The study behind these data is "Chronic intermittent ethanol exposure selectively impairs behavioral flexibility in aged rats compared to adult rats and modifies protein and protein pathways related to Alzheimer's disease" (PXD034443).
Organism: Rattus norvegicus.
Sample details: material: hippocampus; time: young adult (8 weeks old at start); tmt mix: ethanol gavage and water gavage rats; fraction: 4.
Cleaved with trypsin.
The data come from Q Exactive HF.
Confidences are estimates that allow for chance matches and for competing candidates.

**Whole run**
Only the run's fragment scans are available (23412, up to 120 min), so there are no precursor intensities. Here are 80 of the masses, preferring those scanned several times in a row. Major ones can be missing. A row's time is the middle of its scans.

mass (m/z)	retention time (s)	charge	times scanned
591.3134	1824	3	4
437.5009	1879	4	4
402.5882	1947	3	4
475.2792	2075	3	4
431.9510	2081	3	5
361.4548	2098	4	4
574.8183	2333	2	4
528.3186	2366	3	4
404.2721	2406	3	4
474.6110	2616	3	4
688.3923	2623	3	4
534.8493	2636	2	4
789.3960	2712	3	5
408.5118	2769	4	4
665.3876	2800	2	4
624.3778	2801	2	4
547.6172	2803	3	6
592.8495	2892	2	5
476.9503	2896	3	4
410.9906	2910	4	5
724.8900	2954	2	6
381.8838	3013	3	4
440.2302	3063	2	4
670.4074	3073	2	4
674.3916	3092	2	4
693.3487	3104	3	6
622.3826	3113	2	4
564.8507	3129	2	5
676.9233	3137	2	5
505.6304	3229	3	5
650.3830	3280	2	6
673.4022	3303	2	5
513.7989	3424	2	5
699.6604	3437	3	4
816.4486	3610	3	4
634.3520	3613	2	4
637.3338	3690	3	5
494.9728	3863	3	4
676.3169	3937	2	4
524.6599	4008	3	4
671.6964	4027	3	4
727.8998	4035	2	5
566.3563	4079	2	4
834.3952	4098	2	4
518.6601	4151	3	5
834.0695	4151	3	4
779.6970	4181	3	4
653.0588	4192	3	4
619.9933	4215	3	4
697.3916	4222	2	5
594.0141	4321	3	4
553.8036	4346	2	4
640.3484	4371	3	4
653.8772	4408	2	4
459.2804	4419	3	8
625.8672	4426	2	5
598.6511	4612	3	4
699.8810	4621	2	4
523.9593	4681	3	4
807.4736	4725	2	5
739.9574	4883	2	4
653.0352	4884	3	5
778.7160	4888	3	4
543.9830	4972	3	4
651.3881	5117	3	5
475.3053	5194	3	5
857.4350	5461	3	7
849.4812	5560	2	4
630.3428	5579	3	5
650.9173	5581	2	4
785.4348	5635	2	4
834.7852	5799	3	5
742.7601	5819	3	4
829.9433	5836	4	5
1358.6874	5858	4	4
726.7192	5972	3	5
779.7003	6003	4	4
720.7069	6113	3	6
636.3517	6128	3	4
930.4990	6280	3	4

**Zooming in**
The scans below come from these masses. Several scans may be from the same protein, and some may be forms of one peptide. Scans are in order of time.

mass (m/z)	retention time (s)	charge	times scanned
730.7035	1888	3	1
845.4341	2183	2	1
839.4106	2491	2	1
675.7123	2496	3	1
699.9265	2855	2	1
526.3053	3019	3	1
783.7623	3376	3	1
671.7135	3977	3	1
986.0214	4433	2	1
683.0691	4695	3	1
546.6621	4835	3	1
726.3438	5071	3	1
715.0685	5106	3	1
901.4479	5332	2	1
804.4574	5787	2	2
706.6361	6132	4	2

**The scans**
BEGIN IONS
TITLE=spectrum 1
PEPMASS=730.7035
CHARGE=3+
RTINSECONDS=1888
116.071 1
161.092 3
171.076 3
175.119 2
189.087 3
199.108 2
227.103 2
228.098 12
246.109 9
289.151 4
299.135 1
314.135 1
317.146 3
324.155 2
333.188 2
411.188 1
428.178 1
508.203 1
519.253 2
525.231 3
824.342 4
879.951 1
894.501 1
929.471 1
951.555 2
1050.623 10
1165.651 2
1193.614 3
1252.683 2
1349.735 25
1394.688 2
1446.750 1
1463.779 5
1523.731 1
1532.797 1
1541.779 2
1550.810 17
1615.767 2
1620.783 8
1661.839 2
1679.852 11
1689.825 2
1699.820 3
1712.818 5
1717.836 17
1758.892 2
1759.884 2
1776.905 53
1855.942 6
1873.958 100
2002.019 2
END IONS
Explained peaks: 175.119 is y1, 333.188 is y3, 519.253 is y5, 951.555 is y6, 1050.623 is y7, 1165.651 is y8, 1252.683 is y9, 1349.735 is y10, 1463.779 is y11, 1550.810 is y12, 1679.852 is y13, 1776.905 is y14, 1873.958 is y15, 2002.019 is y17, 189.087 is b2, 246.109 is b3, 317.146 is b4, 1446.750 is y11-NH3, 1532.797 is y12-H2O, 1661.839 is y13-H2O, 1758.892 is y14-H2O, 1759.884 is y14-NH3, 879.951 is y14-H2O++, 1855.942 is y15-H2O, 171.076 is b2-H2O, 228.098 is b3-H2O, 299.135 is b4-H2O, 824.342 is b9-NH3, 161.092 is a2, 289.151 is a4, 199.108 is internal-PE-CO, 227.103 is internal-PE, 314.135 is internal-PES, 324.155 is internal-PPE, 411.188 is internal-PPES, 428.178 is internal-PESN, 525.231 is internal-PPESN
Rank 1: TSGAPPESNPSDVK(tmtpro)GEGTR
Assignment confidence: near certain
Source protein: Neurofascin (Nfasc, P97685)

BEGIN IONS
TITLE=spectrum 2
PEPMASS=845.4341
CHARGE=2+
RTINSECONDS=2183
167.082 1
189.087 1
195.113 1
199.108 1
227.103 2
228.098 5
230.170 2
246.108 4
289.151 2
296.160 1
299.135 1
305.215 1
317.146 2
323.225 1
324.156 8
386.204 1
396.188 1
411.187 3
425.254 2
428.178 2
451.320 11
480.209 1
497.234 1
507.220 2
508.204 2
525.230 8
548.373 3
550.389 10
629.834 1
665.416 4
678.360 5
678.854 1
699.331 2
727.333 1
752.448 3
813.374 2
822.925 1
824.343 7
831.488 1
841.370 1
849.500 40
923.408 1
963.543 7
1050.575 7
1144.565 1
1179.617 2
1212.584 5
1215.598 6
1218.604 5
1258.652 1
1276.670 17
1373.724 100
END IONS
Relative to scan 1, the neutral mass is about 500.24 Da lighter. The peaks in common include that scan's b2, b3 and b4. Shifted by that mass: scan 1's y6 to 451.320 (y1 here), y7 to 550.389 (y2 here), y8 to 665.416 (y3 here), y9 to 752.448 (y4 here), y10 to 849.500 (y5 here).
Explained peaks: 451.320 is y1, 550.389 is y2, 665.416 is y3, 752.448 is y4, 849.500 is y5, 963.543 is y6, 1050.575 is y7, 1179.617 is y8, 1276.670 is y9, 1373.724 is y10, 189.087 is b2, 246.108 is b3, 317.146 is b4, 841.370 is b9, 831.488 is y5-H2O, 1258.652 is y9-H2O, 629.834 is y9-H2O++, 678.360 is y10-H2O++, 678.854 is y10-NH3++, 228.098 is b3-H2O, 299.135 is b4-H2O, 396.188 is b5-H2O, 824.343 is b9-NH3, 289.151 is a4, 813.374 is a9, 195.113 is internal-PP, 199.108 is internal-PE-CO, 227.103 is internal-PE, 324.156 is internal-PPE, 411.187 is internal-PPES, 428.178 is internal-PESN, 525.230 is internal-PPESN, 305.215 is tag ion
Rank 1: TSGAPPESNPSDVK(tmtpro)
Assignment confidence: near certain
Source protein: Neurofascin (Nfasc, P97685)

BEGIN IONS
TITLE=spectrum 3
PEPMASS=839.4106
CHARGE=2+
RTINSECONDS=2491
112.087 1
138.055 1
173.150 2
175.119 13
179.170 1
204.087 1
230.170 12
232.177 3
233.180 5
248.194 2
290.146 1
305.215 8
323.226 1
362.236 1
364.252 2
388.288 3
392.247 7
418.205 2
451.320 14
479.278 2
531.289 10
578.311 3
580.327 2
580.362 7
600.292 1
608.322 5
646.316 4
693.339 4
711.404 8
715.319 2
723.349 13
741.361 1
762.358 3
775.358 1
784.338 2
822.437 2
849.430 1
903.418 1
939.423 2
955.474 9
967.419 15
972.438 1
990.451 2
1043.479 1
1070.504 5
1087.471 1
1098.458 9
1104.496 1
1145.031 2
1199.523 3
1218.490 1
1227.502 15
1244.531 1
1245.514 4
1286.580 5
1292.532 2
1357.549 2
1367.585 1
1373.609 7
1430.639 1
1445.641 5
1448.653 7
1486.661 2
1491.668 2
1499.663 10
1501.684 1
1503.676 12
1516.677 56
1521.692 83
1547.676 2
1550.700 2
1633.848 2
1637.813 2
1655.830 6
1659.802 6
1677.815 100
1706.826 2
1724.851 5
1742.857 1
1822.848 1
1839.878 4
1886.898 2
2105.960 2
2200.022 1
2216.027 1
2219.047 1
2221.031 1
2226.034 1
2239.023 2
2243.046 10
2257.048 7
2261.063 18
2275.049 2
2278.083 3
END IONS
Explained peaks: 451.320 is y1, 580.362 is y2, 711.404 is y3, 955.474 is y5, 1070.504 is y6, 1286.580 is y8, 392.247 is b1, 479.278 is b2, 608.322 is b3, 723.349 is b4, 967.419 is b6, 1098.458 is b7, 1227.502 is b8, 822.437 is y4-H2O, 364.252 is a1, 580.327 is a3, 939.423 is a6, 1677.815 is p, 305.215 is tag ion
Rank 1: (tmtpro)-SSEDDEMEK(tmtpro)
Assignment confidence: near certain
Source protein: Interactor protein for cytohesin exchange factors 1 (Ipcef1, Q80VL0)

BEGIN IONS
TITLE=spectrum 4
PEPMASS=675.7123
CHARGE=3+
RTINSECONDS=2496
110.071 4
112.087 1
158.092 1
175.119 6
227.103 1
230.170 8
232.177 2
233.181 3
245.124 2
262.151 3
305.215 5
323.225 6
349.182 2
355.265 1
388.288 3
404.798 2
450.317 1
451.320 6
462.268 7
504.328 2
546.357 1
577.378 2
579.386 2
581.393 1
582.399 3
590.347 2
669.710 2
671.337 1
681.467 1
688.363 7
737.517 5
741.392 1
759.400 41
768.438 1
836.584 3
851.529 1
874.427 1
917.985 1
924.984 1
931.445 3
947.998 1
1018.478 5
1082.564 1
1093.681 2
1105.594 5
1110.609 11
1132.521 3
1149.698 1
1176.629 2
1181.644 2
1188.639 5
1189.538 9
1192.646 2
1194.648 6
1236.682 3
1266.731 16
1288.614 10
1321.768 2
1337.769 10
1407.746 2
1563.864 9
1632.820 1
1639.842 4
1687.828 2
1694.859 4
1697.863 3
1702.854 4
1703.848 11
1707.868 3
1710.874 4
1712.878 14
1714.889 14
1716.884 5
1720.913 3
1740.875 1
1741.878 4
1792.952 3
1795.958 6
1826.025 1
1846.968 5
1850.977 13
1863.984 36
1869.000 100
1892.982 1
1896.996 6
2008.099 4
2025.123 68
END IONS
Explained peaks: 175.119 is y1, 262.151 is y2, 349.182 is y3, 462.268 is y4, 688.363 is y6, 759.400 is y7, 874.427 is y8, 931.445 is y9, 1018.478 is y10, 1132.521 is y11, 1189.538 is y12, 1288.614 is y13, 737.517 is b1, 836.584 is b2, 504.328 is b4++, 1266.731 is b7, 1337.769 is b8, 1563.864 is b10, 158.092 is y1-NH3, 245.124 is y2-NH3, 671.337 is y6-NH3, 741.392 is y7-H2O, 669.710 is p-H2O+++, 2025.123 is p, 112.087 is Imm-R-NH3, 305.215 is tag ion
Rank 1: (tmtpro)-K(tmtpro)VGNSGDAPELSSR
Assignment confidence: near certain
Source protein: Leucine zipper protein 1 (Luzp1, Q9ESV1)

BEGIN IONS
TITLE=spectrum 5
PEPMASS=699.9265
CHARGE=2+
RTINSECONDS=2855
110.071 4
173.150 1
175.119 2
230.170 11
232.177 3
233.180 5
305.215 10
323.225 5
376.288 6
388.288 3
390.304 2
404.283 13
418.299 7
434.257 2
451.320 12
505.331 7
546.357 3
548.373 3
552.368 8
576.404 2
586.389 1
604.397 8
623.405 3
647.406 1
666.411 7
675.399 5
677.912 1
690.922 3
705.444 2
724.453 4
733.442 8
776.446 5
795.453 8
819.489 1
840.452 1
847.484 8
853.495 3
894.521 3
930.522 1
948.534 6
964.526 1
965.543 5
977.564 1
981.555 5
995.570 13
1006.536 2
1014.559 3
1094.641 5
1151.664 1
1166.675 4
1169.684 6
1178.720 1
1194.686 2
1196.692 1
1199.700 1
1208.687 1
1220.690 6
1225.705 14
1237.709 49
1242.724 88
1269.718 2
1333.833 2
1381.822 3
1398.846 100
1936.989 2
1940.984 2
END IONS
Explained peaks: 451.320 is y1, 552.368 is y2, 666.411 is y3, 795.453 is y4, 894.521 is y5, 995.570 is y6, 404.283 is b1, 505.331 is b2, 604.397 is b3, 733.442 is b4, 847.484 is b5, 948.534 is b6, 977.564 is y6-H2O, 586.389 is b3-H2O, 930.522 is b6-H2O, 376.288 is a1, 576.404 is a3, 705.444 is a4, 819.489 is a5, 690.922 is p-H2O++, 1398.846 is p, 305.215 is tag ion
Rank 1: (tmtpro)-VTVENTK(tmtpro)
Assignment confidence: very likely
Source protein: Zinc finger CCCH type containing 13 (Zc3h13, E9PSN4)

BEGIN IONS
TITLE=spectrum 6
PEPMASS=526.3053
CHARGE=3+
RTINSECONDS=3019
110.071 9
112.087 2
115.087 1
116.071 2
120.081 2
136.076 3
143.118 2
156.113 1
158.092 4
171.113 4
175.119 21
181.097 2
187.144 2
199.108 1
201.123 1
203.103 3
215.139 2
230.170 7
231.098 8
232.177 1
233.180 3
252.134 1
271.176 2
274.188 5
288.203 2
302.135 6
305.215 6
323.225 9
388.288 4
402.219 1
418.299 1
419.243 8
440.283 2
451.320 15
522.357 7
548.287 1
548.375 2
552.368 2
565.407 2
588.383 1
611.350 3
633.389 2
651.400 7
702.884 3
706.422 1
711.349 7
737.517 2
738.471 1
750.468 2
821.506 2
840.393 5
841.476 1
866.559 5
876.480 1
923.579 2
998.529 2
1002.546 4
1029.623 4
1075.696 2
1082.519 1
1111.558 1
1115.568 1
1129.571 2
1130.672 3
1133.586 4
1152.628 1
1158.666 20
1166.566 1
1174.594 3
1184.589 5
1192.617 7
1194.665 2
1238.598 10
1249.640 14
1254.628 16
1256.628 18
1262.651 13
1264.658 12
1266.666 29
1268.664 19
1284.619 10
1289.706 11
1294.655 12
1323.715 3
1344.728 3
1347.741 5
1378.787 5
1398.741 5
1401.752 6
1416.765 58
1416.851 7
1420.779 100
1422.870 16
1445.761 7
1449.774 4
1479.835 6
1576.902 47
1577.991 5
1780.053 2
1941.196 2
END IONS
Explained peaks: 175.119 is y1, 288.203 is y2, 419.243 is y3, 548.287 is y4, 711.349 is y5, 840.393 is y6, 737.517 is b1, 866.559 is b2, 1029.623 is b3, 1158.666 is b4, 1289.706 is b5, 158.092 is y1-NH3, 271.176 is y2-NH3, 402.219 is y3-NH3, 1130.672 is a4, 1576.902 is p, 112.087 is Imm-R-NH3, 136.076 is Imm-Y, 305.215 is tag ion
Rank 1: (tmtpro)-K(tmtpro)EYEMLR
Assignment confidence: very likely
Source protein: E3 ubiquitin-protein ligase BRE1B (Rnf40, Q8CJB9)

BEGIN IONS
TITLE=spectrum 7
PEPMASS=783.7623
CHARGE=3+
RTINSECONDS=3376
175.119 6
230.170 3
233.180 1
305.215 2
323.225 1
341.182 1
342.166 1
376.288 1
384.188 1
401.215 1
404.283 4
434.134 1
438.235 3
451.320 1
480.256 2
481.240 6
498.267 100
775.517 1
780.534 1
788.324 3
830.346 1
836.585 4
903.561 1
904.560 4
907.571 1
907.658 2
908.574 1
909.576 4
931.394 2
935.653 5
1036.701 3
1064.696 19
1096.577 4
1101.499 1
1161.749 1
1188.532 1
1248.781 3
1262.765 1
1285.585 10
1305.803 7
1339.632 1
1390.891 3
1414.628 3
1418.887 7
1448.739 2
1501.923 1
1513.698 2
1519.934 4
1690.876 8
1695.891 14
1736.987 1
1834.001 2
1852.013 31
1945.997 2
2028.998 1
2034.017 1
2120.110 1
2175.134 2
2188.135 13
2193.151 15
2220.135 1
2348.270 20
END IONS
Explained peaks: 175.119 is y1, 401.215 is y3, 498.267 is y4, 830.346 is y7, 931.394 is y8, 1101.499 is y10, 1188.532 is y11, 1285.585 is y12, 1414.628 is y13, 1513.698 is y14, 1945.997 is y15, 404.283 is b1, 836.585 is b2, 935.653 is b3, 1064.696 is b4, 1161.749 is b5, 1248.781 is b6, 1305.803 is b7, 1418.887 is b8, 1519.934 is b9, 1736.987 is b11, 1852.013 is b12, 384.188 is y3-NH3, 480.256 is y4-H2O, 481.240 is y4-NH3, 1501.923 is b9-H2O, 1834.001 is b12-H2O, 376.288 is a1, 907.658 is a3, 1036.701 is a4, 1390.891 is a8, 434.134 is internal-TC(cam)GD, 305.215 is tag ion
Rank 1: (tmtpro)-VK(tmtpro)VEPSGITC(cam)GDPPER
Assignment confidence: near certain
Source protein: Netrin G2 (Ntng2, A0A8I5ZVI0)

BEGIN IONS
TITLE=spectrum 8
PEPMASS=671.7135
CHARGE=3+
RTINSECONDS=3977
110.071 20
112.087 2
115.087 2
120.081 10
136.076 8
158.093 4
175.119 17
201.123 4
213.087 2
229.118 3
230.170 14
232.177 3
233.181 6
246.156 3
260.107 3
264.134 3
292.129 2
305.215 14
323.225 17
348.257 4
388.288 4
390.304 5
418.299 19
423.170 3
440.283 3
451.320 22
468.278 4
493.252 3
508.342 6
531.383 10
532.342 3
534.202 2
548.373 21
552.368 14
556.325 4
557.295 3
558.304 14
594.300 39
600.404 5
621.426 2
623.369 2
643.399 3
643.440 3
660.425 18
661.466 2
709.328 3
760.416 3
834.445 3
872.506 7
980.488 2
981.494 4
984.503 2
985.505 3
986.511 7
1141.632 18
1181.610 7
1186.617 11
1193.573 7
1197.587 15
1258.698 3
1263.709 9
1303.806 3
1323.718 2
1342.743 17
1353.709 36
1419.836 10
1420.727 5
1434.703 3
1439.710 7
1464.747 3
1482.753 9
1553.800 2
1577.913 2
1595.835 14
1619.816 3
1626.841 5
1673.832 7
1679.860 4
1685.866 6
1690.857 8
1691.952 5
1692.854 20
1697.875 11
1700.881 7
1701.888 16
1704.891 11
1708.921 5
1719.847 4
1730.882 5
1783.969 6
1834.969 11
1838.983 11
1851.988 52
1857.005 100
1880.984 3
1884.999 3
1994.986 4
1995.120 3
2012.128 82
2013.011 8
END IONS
Explained peaks: 175.119 is y1, 493.252 is y4, 594.300 is y5, 709.328 is y6, 1141.632 is y7, 1353.709 is y9, 1482.753 is y10, 1595.835 is y11, 418.299 is b1, 531.383 is b2, 660.425 is b3, 872.506 is b5, 1419.836 is b7, 1577.913 is b9, 1691.952 is b10, 158.093 is y1-NH3, 1464.747 is y10-H2O, 390.304 is a1, 760.416 is internal-PDK(tmtpro)D, 112.087 is Imm-R-NH3, 120.081 is Imm-F, 305.215 is tag ion
Rank 1: (tmtpro)-LLEPDK(tmtpro)DTGNFR
Assignment confidence: near certain
Source protein: Amphoterin-induced protein 2 (Amigo2, Q7TNJ4)

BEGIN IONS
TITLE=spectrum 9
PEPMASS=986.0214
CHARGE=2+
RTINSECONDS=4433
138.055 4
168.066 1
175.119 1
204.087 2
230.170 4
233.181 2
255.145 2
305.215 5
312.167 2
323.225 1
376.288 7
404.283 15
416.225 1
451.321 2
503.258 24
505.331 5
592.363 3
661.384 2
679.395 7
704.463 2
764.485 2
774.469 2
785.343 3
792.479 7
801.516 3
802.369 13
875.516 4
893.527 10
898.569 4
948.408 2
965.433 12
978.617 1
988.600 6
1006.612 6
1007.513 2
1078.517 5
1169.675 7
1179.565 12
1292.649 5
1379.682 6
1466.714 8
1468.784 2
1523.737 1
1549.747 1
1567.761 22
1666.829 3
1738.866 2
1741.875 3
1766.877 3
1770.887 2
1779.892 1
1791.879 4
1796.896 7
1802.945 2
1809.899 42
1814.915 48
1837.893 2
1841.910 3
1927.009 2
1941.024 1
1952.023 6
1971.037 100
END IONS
Explained peaks: 175.119 is y1, 416.225 is y4, 503.258 is y5, 802.369 is y8, 965.433 is y9, 1078.517 is y10, 1179.565 is y11, 1292.649 is y12, 1379.682 is y13, 1466.714 is y14, 1567.761 is y15, 404.283 is b1, 505.331 is b2, 592.363 is b3, 679.395 is b4, 792.479 is b5, 893.527 is b6, 1006.612 is b7, 1169.675 is b8, 1468.784 is b11, 255.145 is y2-NH3, 312.167 is y3-NH3, 785.343 is y8-NH3, 948.408 is y9-NH3, 1549.747 is y15-H2O, 661.384 is b4-H2O, 774.469 is b5-H2O, 875.516 is b6-H2O, 988.600 is b7-H2O, 376.288 is a1, 764.485 is a5, 978.617 is a7, 1971.037 is p, 305.215 is tag ion
Rank 1: (tmtpro)-VTSSITIYPSDSSGPR
Assignment confidence: near certain
Source protein: Leucine zipper protein 1 (Luzp1, Q9ESV1)

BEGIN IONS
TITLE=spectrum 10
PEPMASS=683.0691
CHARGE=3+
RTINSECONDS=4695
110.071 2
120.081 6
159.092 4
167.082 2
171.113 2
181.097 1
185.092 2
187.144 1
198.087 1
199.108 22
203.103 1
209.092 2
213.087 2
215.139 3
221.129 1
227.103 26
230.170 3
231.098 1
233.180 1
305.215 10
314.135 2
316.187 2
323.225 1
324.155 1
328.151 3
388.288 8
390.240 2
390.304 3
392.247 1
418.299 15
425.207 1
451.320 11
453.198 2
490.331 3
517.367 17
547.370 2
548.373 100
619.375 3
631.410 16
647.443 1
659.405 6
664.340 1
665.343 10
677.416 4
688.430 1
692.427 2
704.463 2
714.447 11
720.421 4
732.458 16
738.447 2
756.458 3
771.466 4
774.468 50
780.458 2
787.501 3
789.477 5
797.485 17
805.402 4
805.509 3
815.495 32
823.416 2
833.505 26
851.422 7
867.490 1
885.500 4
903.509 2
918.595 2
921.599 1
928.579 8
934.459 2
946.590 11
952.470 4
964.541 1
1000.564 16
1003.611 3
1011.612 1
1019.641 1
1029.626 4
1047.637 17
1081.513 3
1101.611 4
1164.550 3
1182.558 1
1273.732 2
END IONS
Explained peaks: 451.320 is y1, 548.373 is y2, 677.416 is y3, 774.468 is y4, 903.509 is y5, 1000.564 is y6, 1101.611 is y7, 418.299 is b1, 517.367 is b2, 631.410 is b3, 732.458 is b4, 833.505 is b5, 946.590 is b6, 1047.637 is b7, 1273.732 is b9, 659.405 is y3-H2O, 756.458 is y4-H2O, 885.500 is y5-H2O, 714.447 is b4-H2O, 815.495 is b5-H2O, 928.579 is b6-H2O, 1029.626 is b7-H2O, 390.304 is a1, 704.463 is a4, 805.509 is a5, 918.595 is a6, 1019.641 is a7, 171.113 is internal-TP-CO, 181.097 is internal-TP-H2O, 185.092 is internal-TT-H2O, 187.144 is internal-TI-CO, 199.108 is internal-TP, 203.103 is internal-TT, 209.092 is internal-PE-H2O, 215.139 is internal-TI, 227.103 is internal-PE, 316.187 is internal-TTI, 324.155 is internal-PEP, 328.151 is internal-TPE, 453.198 is internal-PEPE, 305.215 is tag ion
Rank 1: (tmtpro)-LVNTTITPEPEPK(tmtpro)
Assignment confidence: near certain
Source protein: Leucine zipper protein 1 (Luzp1, Q9ESV1)

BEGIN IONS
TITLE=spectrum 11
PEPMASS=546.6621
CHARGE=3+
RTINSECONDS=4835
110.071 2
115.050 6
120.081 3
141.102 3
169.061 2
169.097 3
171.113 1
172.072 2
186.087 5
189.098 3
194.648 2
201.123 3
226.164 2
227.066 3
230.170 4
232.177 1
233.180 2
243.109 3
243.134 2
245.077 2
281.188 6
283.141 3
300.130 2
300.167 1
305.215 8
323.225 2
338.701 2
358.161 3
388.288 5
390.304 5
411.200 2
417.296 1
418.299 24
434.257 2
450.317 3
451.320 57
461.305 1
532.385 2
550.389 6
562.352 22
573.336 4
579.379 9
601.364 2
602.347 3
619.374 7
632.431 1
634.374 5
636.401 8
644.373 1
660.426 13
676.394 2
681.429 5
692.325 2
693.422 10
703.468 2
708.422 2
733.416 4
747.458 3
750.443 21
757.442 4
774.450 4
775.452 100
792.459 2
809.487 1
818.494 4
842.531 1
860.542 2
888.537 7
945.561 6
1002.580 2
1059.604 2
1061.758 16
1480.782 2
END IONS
Explained peaks: 451.320 is y1, 226.164 is y1++, 579.379 is y2, 636.401 is y3, 693.422 is y4, 750.443 is y5, 418.299 is b1, 660.426 is b3, 775.452 is b4, 888.537 is b5, 945.561 is b6, 1002.580 is b7, 1059.604 is b8, 562.352 is y2-NH3, 619.374 is y3-NH3, 676.394 is y4-NH3, 338.701 is y4-NH3++, 733.416 is y5-NH3, 757.442 is b4-H2O, 390.304 is a1, 632.431 is a3, 747.458 is a4, 860.542 is a5, 115.050 is internal-GG, 171.113 is internal-IG, 172.072 is internal-GGG, 186.087 is internal-GQ, 227.066 is internal-ED-H2O, 243.109 is internal-GGQ, 243.134 is internal-LE, 245.077 is internal-ED, 300.130 is internal-GGGQ, 358.161 is internal-LED, 305.215 is tag ion
Rank 1: (tmtpro)-ILEDIGGGQK(tmtpro)
Assignment confidence: near certain
Source protein: Lymphocyte cytosolic protein 1 (Lcp1, A0A8I6G984)

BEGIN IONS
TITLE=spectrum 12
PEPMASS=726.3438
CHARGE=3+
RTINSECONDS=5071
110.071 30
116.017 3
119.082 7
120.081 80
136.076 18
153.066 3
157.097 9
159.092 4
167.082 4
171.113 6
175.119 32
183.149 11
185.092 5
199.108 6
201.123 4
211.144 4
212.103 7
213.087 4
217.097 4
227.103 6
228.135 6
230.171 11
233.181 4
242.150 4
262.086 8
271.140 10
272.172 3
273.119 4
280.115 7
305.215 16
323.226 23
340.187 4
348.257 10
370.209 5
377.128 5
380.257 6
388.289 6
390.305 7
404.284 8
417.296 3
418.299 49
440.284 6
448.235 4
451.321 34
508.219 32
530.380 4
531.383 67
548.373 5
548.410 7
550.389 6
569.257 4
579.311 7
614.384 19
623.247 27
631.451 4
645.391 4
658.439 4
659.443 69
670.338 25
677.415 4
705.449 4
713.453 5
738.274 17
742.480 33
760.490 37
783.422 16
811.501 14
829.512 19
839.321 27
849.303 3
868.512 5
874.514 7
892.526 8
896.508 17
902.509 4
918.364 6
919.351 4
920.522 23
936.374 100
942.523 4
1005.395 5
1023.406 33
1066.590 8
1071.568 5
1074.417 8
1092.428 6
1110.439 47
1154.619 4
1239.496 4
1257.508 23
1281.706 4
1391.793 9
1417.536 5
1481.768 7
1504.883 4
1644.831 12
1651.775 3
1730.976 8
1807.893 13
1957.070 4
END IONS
Explained peaks: 175.119 is y1, 508.219 is y4, 623.247 is y5, 738.274 is y6, 839.321 is y7, 936.374 is y8, 1023.406 is y9, 1110.439 is y10, 1257.508 is y11, 1417.536 is y12, 418.299 is b1, 531.383 is b2, 659.443 is b3, 760.490 is b4, 920.522 is b5, 1154.619 is b7, 273.119 is y2-NH3, 918.364 is y8-H2O, 919.351 is y8-NH3, 1005.395 is y9-H2O, 1092.428 is y10-H2O, 1239.496 is y11-H2O, 742.480 is b4-H2O, 902.509 is b5-H2O, 390.305 is a1, 631.451 is a3, 892.526 is a5, 157.097 is internal-SP-CO, 167.082 is internal-SP-H2O, 171.113 is internal-PT-CO, 185.092 is internal-SP, 199.108 is internal-PT, 242.150 is internal-LQ, 262.086 is internal-TC(cam), 120.081 is Imm-F, 305.215 is tag ion
Rank 1: (tmtpro)-LLQTC(cam)FSSPTDDSMDR
Assignment confidence: near certain
Source protein: Hsp70-binding protein 1 (Hspbp1, Q6IMX7)

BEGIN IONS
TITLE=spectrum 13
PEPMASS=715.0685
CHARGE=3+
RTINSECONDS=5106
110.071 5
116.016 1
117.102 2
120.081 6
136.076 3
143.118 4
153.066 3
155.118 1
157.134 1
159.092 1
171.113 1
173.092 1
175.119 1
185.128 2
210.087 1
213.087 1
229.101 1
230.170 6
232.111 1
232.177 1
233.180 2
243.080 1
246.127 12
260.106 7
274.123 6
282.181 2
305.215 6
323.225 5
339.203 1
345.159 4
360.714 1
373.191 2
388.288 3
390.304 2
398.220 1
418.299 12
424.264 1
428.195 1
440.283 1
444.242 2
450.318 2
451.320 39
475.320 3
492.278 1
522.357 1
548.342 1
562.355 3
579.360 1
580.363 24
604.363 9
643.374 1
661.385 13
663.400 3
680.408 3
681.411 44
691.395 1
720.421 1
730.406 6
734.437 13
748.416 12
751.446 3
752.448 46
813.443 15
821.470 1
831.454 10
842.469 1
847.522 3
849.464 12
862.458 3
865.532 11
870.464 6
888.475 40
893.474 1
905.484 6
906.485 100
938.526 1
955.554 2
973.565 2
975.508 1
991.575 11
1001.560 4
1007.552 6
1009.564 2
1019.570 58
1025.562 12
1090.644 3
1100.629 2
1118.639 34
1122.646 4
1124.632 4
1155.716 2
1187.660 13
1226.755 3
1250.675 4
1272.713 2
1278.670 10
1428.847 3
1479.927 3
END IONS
Explained peaks: 451.320 is y1, 580.363 is y2, 681.411 is y3, 752.448 is y4, 865.532 is y5, 1025.562 is y6, 1124.632 is y7, 418.299 is b1, 475.320 is b2, 604.363 is b3, 661.385 is b4, 748.416 is b5, 849.464 is b6, 906.485 is b7, 1019.570 is b8, 1118.639 is b9, 1278.670 is b10, 562.355 is y2-H2O, 663.400 is y3-H2O, 734.437 is y4-H2O, 847.522 is y5-H2O, 424.264 is y5-H2O++, 1007.552 is y6-H2O, 643.374 is b4-H2O, 730.406 is b5-H2O, 831.454 is b6-H2O, 888.475 is b7-H2O, 1001.560 is b8-H2O, 1100.629 is b9-H2O, 390.304 is a1, 720.421 is a5, 821.470 is a6, 991.575 is a8, 1090.644 is a9, 1250.675 is a10, 143.118 is internal-GI-CO, 157.134 is internal-IA-CO, 171.113 is internal-GI, 173.092 is internal-AT, 185.128 is internal-IA, 232.111 is internal-VC(cam)-CO, 246.127 is internal-C(cam)I-CO, 260.106 is internal-VC(cam), 274.123 is internal-C(cam)I, 345.159 is internal-C(cam)IA, 373.191 is internal-IVC(cam), 305.215 is tag ion
Rank 1: (tmtpro)-IGEGSTGIVC(cam)IATEK(tmtpro)
Assignment confidence: near certain
Source protein: Serine/threonine-protein kinase PAK 5 (Pak5, D4A280)

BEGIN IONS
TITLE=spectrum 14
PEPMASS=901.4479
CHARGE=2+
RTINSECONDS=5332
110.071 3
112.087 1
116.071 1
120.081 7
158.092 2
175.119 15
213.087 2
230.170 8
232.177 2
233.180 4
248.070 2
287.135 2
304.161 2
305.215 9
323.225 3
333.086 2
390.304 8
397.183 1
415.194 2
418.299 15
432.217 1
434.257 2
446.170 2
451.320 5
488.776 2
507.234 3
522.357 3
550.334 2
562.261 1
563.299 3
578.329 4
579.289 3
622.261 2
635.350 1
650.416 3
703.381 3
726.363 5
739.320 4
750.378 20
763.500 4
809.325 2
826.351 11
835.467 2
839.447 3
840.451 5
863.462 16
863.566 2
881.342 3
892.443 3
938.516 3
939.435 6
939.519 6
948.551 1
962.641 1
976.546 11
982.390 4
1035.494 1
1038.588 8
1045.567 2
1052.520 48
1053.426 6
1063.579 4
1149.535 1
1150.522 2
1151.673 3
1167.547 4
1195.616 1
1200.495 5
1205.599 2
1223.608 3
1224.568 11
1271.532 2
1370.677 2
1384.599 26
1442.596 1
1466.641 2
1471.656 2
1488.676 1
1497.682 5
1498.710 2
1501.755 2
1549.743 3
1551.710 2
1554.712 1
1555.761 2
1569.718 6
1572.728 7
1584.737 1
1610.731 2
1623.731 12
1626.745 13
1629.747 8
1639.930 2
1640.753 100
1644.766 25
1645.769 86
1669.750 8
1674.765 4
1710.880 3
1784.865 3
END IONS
Explained peaks: 175.119 is y1, 304.161 is y2, 432.217 is y3, 579.289 is y4, 739.320 is y5, 826.351 is y6, 939.435 is y7, 1052.520 is y8, 1167.547 is y9, 1224.568 is y10, 1384.599 is y11, 418.299 is b1, 578.329 is b2, 635.350 is b3, 750.378 is b4, 863.462 is b5, 976.546 is b6, 1063.579 is b7, 1223.608 is b8, 1370.677 is b9, 158.092 is y1-NH3, 287.135 is y2-NH3, 415.194 is y3-NH3, 562.261 is y4-NH3, 809.325 is y6-NH3, 1035.494 is y8-NH3, 1149.535 is y9-H2O, 1150.522 is y9-NH3, 1045.567 is b7-H2O, 1205.599 is b8-H2O, 390.304 is a1, 550.334 is a2, 835.467 is a5, 948.551 is a6, 1195.616 is a8, 892.443 is p-H2O++, 333.086 is internal-C(cam)GD, 446.170 is internal-C(cam)GDL, 112.087 is Imm-R-NH3, 120.081 is Imm-F, 305.215 is tag ion
Rank 1: (tmtpro)-LC(cam)GDLISC(cam)FQER
Assignment confidence: near certain
Source protein: Protein kinase C and casein kinase substrate in neurons 3 (Pacsin3, A0A8I6AS02)

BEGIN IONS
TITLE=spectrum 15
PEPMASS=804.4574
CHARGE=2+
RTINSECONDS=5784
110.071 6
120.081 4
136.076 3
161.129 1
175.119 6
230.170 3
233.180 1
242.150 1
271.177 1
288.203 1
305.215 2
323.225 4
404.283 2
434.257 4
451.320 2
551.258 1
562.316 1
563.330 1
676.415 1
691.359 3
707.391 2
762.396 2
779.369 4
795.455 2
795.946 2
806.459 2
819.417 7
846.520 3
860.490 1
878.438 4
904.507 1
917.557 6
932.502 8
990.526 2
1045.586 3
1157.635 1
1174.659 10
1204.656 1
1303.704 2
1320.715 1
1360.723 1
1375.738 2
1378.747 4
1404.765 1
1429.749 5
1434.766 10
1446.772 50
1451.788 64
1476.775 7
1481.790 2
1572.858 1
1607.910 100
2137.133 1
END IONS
Explained peaks: 175.119 is y1, 288.203 is y2, 563.330 is y4, 676.415 is y5, 846.520 is y7, 917.557 is y8, 1174.659 is y10, 434.257 is b1, 562.316 is b2, 691.359 is b3, 762.396 is b4, 819.417 is b5, 932.502 is b6, 1045.586 is b7, 1320.715 is b9, 271.177 is y2-NH3, 1157.635 is y10-NH3, 904.507 is a6, 795.455 is p-H2O++, 795.946 is p-NH3++, 1607.910 is p, 120.081 is Imm-F, 305.215 is tag ion
Rank 1: (tmtpro)-EQEAGLLQFLR
Assignment confidence: near certain
Source protein: Hsp70-binding protein 1 (Hspbp1, Q6IMX7)

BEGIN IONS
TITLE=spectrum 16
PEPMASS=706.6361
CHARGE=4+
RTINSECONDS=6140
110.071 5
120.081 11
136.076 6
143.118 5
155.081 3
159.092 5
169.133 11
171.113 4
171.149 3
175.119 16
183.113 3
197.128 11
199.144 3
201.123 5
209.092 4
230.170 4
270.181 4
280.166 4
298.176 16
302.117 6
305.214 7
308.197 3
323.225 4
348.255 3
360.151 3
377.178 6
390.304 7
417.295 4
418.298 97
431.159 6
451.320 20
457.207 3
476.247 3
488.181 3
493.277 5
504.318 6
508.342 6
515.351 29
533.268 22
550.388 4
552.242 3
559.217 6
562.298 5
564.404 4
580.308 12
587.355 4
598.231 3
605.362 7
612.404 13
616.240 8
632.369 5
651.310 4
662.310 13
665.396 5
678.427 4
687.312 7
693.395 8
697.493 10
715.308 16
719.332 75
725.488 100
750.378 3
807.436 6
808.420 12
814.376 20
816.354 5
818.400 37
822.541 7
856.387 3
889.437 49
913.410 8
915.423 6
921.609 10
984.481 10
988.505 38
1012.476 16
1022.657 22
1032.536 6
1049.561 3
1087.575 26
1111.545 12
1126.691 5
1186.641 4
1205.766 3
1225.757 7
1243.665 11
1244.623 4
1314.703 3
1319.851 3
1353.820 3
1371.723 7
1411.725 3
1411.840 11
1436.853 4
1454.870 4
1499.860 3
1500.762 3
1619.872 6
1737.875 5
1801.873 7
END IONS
Explained peaks: 175.119 is y1, 377.178 is y3, 476.247 is y4, 533.268 is y5, 662.310 is y6, 719.332 is y7, 818.400 is y8, 889.437 is y9, 988.505 is y10, 1087.575 is y11, 1186.641 is y12, 1243.665 is y13, 1314.703 is y14, 1371.723 is y15, 1500.762 is y16, 1801.873 is y19, 418.298 is b1, 515.351 is b2, 612.404 is b3, 725.488 is b4, 822.541 is b5, 921.609 is b6, 1022.657 is b7, 360.151 is y3-NH3, 1737.875 is y19-CH4SO, 1619.872 is b14-H2O, 390.304 is a1, 697.493 is a4, 143.118 is internal-VA-CO, 155.081 is internal-PG, 169.133 is internal-PV-CO, 171.113 is internal-VA, 171.149 is internal-VV-CO, 183.113 is internal-VT-H2O, 197.128 is internal-PV, 199.144 is internal-VV, 201.123 is internal-VT, 270.181 is internal-VVA, 280.166 is internal-PVT-H2O, 298.176 is internal-PVT, 302.117 is internal-PGM(ox), 308.197 is internal-PPL, 431.159 is internal-PGM(ox)E, 488.181 is internal-PGM(ox)EG, 504.318 is internal-PPLPV, 559.217 is internal-PGM(ox)EGA, 605.362 is internal-PPLPVT, 305.214 is tag ion
Rank 1: (tmtpro)-LPPLPVTPGM(ox)EGAGVVVAVGEGVSDR
Assignment confidence: near certain
Source protein: Synaptic vesicle membrane protein VAT-1 homolog (Vat1, Q3MIE4)

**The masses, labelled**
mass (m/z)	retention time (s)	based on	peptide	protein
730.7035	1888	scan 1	TSGAPPESNPSDVK(tmtpro)GEGTR	Nfasc
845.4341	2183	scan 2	TSGAPPESNPSDVK(tmtpro)	Nfasc
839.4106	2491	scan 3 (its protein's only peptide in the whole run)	(tmtpro)-SSEDDEMEK(tmtpro)	Ipcef1 (rests on one peptide)
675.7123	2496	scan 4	(tmtpro)-K(tmtpro)VGNSGDAPELSSR	Luzp1
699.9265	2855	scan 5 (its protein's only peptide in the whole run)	(tmtpro)-VTVENTK(tmtpro)	Zc3h13 (rests on one peptide)
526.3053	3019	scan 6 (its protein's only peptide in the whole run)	(tmtpro)-K(tmtpro)EYEMLR	Rnf40 (rests on one peptide)
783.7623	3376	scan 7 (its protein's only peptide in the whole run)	(tmtpro)-VK(tmtpro)VEPSGITC(cam)GDPPER	Ntng2 (rests on one peptide)
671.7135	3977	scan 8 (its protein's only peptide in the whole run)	(tmtpro)-LLEPDK(tmtpro)DTGNFR	Amigo2 (rests on one peptide)
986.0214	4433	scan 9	(tmtpro)-VTSSITIYPSDSSGPR	Luzp1
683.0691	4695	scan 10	(tmtpro)-LVNTTITPEPEPK(tmtpro)	Luzp1
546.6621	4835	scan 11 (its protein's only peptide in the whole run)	(tmtpro)-ILEDIGGGQK(tmtpro)	Lcp1 (rests on one peptide)
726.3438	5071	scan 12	(tmtpro)-LLQTC(cam)FSSPTDDSMDR	Hspbp1
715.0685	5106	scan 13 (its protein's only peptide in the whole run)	(tmtpro)-IGEGSTGIVC(cam)IATEK(tmtpro)	Pak5 (rests on one peptide)
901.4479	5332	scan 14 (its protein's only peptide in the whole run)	(tmtpro)-LC(cam)GDLISC(cam)FQER	Pacsin3 (rests on one peptide)
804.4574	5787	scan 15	(tmtpro)-EQEAGLLQFLR	Hspbp1
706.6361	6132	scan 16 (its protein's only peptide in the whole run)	(tmtpro)-LPPLPVTPGM(ox)EGAGVVVAVGEGVSDR	Vat1 (rests on one peptide)

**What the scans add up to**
- Scans 1 and 2: 2 peptides of Neurofascin (Nfasc, P97685). These scans cover residues 722-740 of its 1240 residues.
- Scans 4, 9 and 10: 3 peptides of Leucine zipper protein 1 (Luzp1, Q9ESV1). These scans cover residues 674-686, 793-808 and 976-989 of its 1051 residues.
- Scans 12 and 15: 2 peptides of Hsp70-binding protein 1 (Hspbp1, Q6IMX7). These scans cover residues 216-226 and 342-357 of its 357 residues.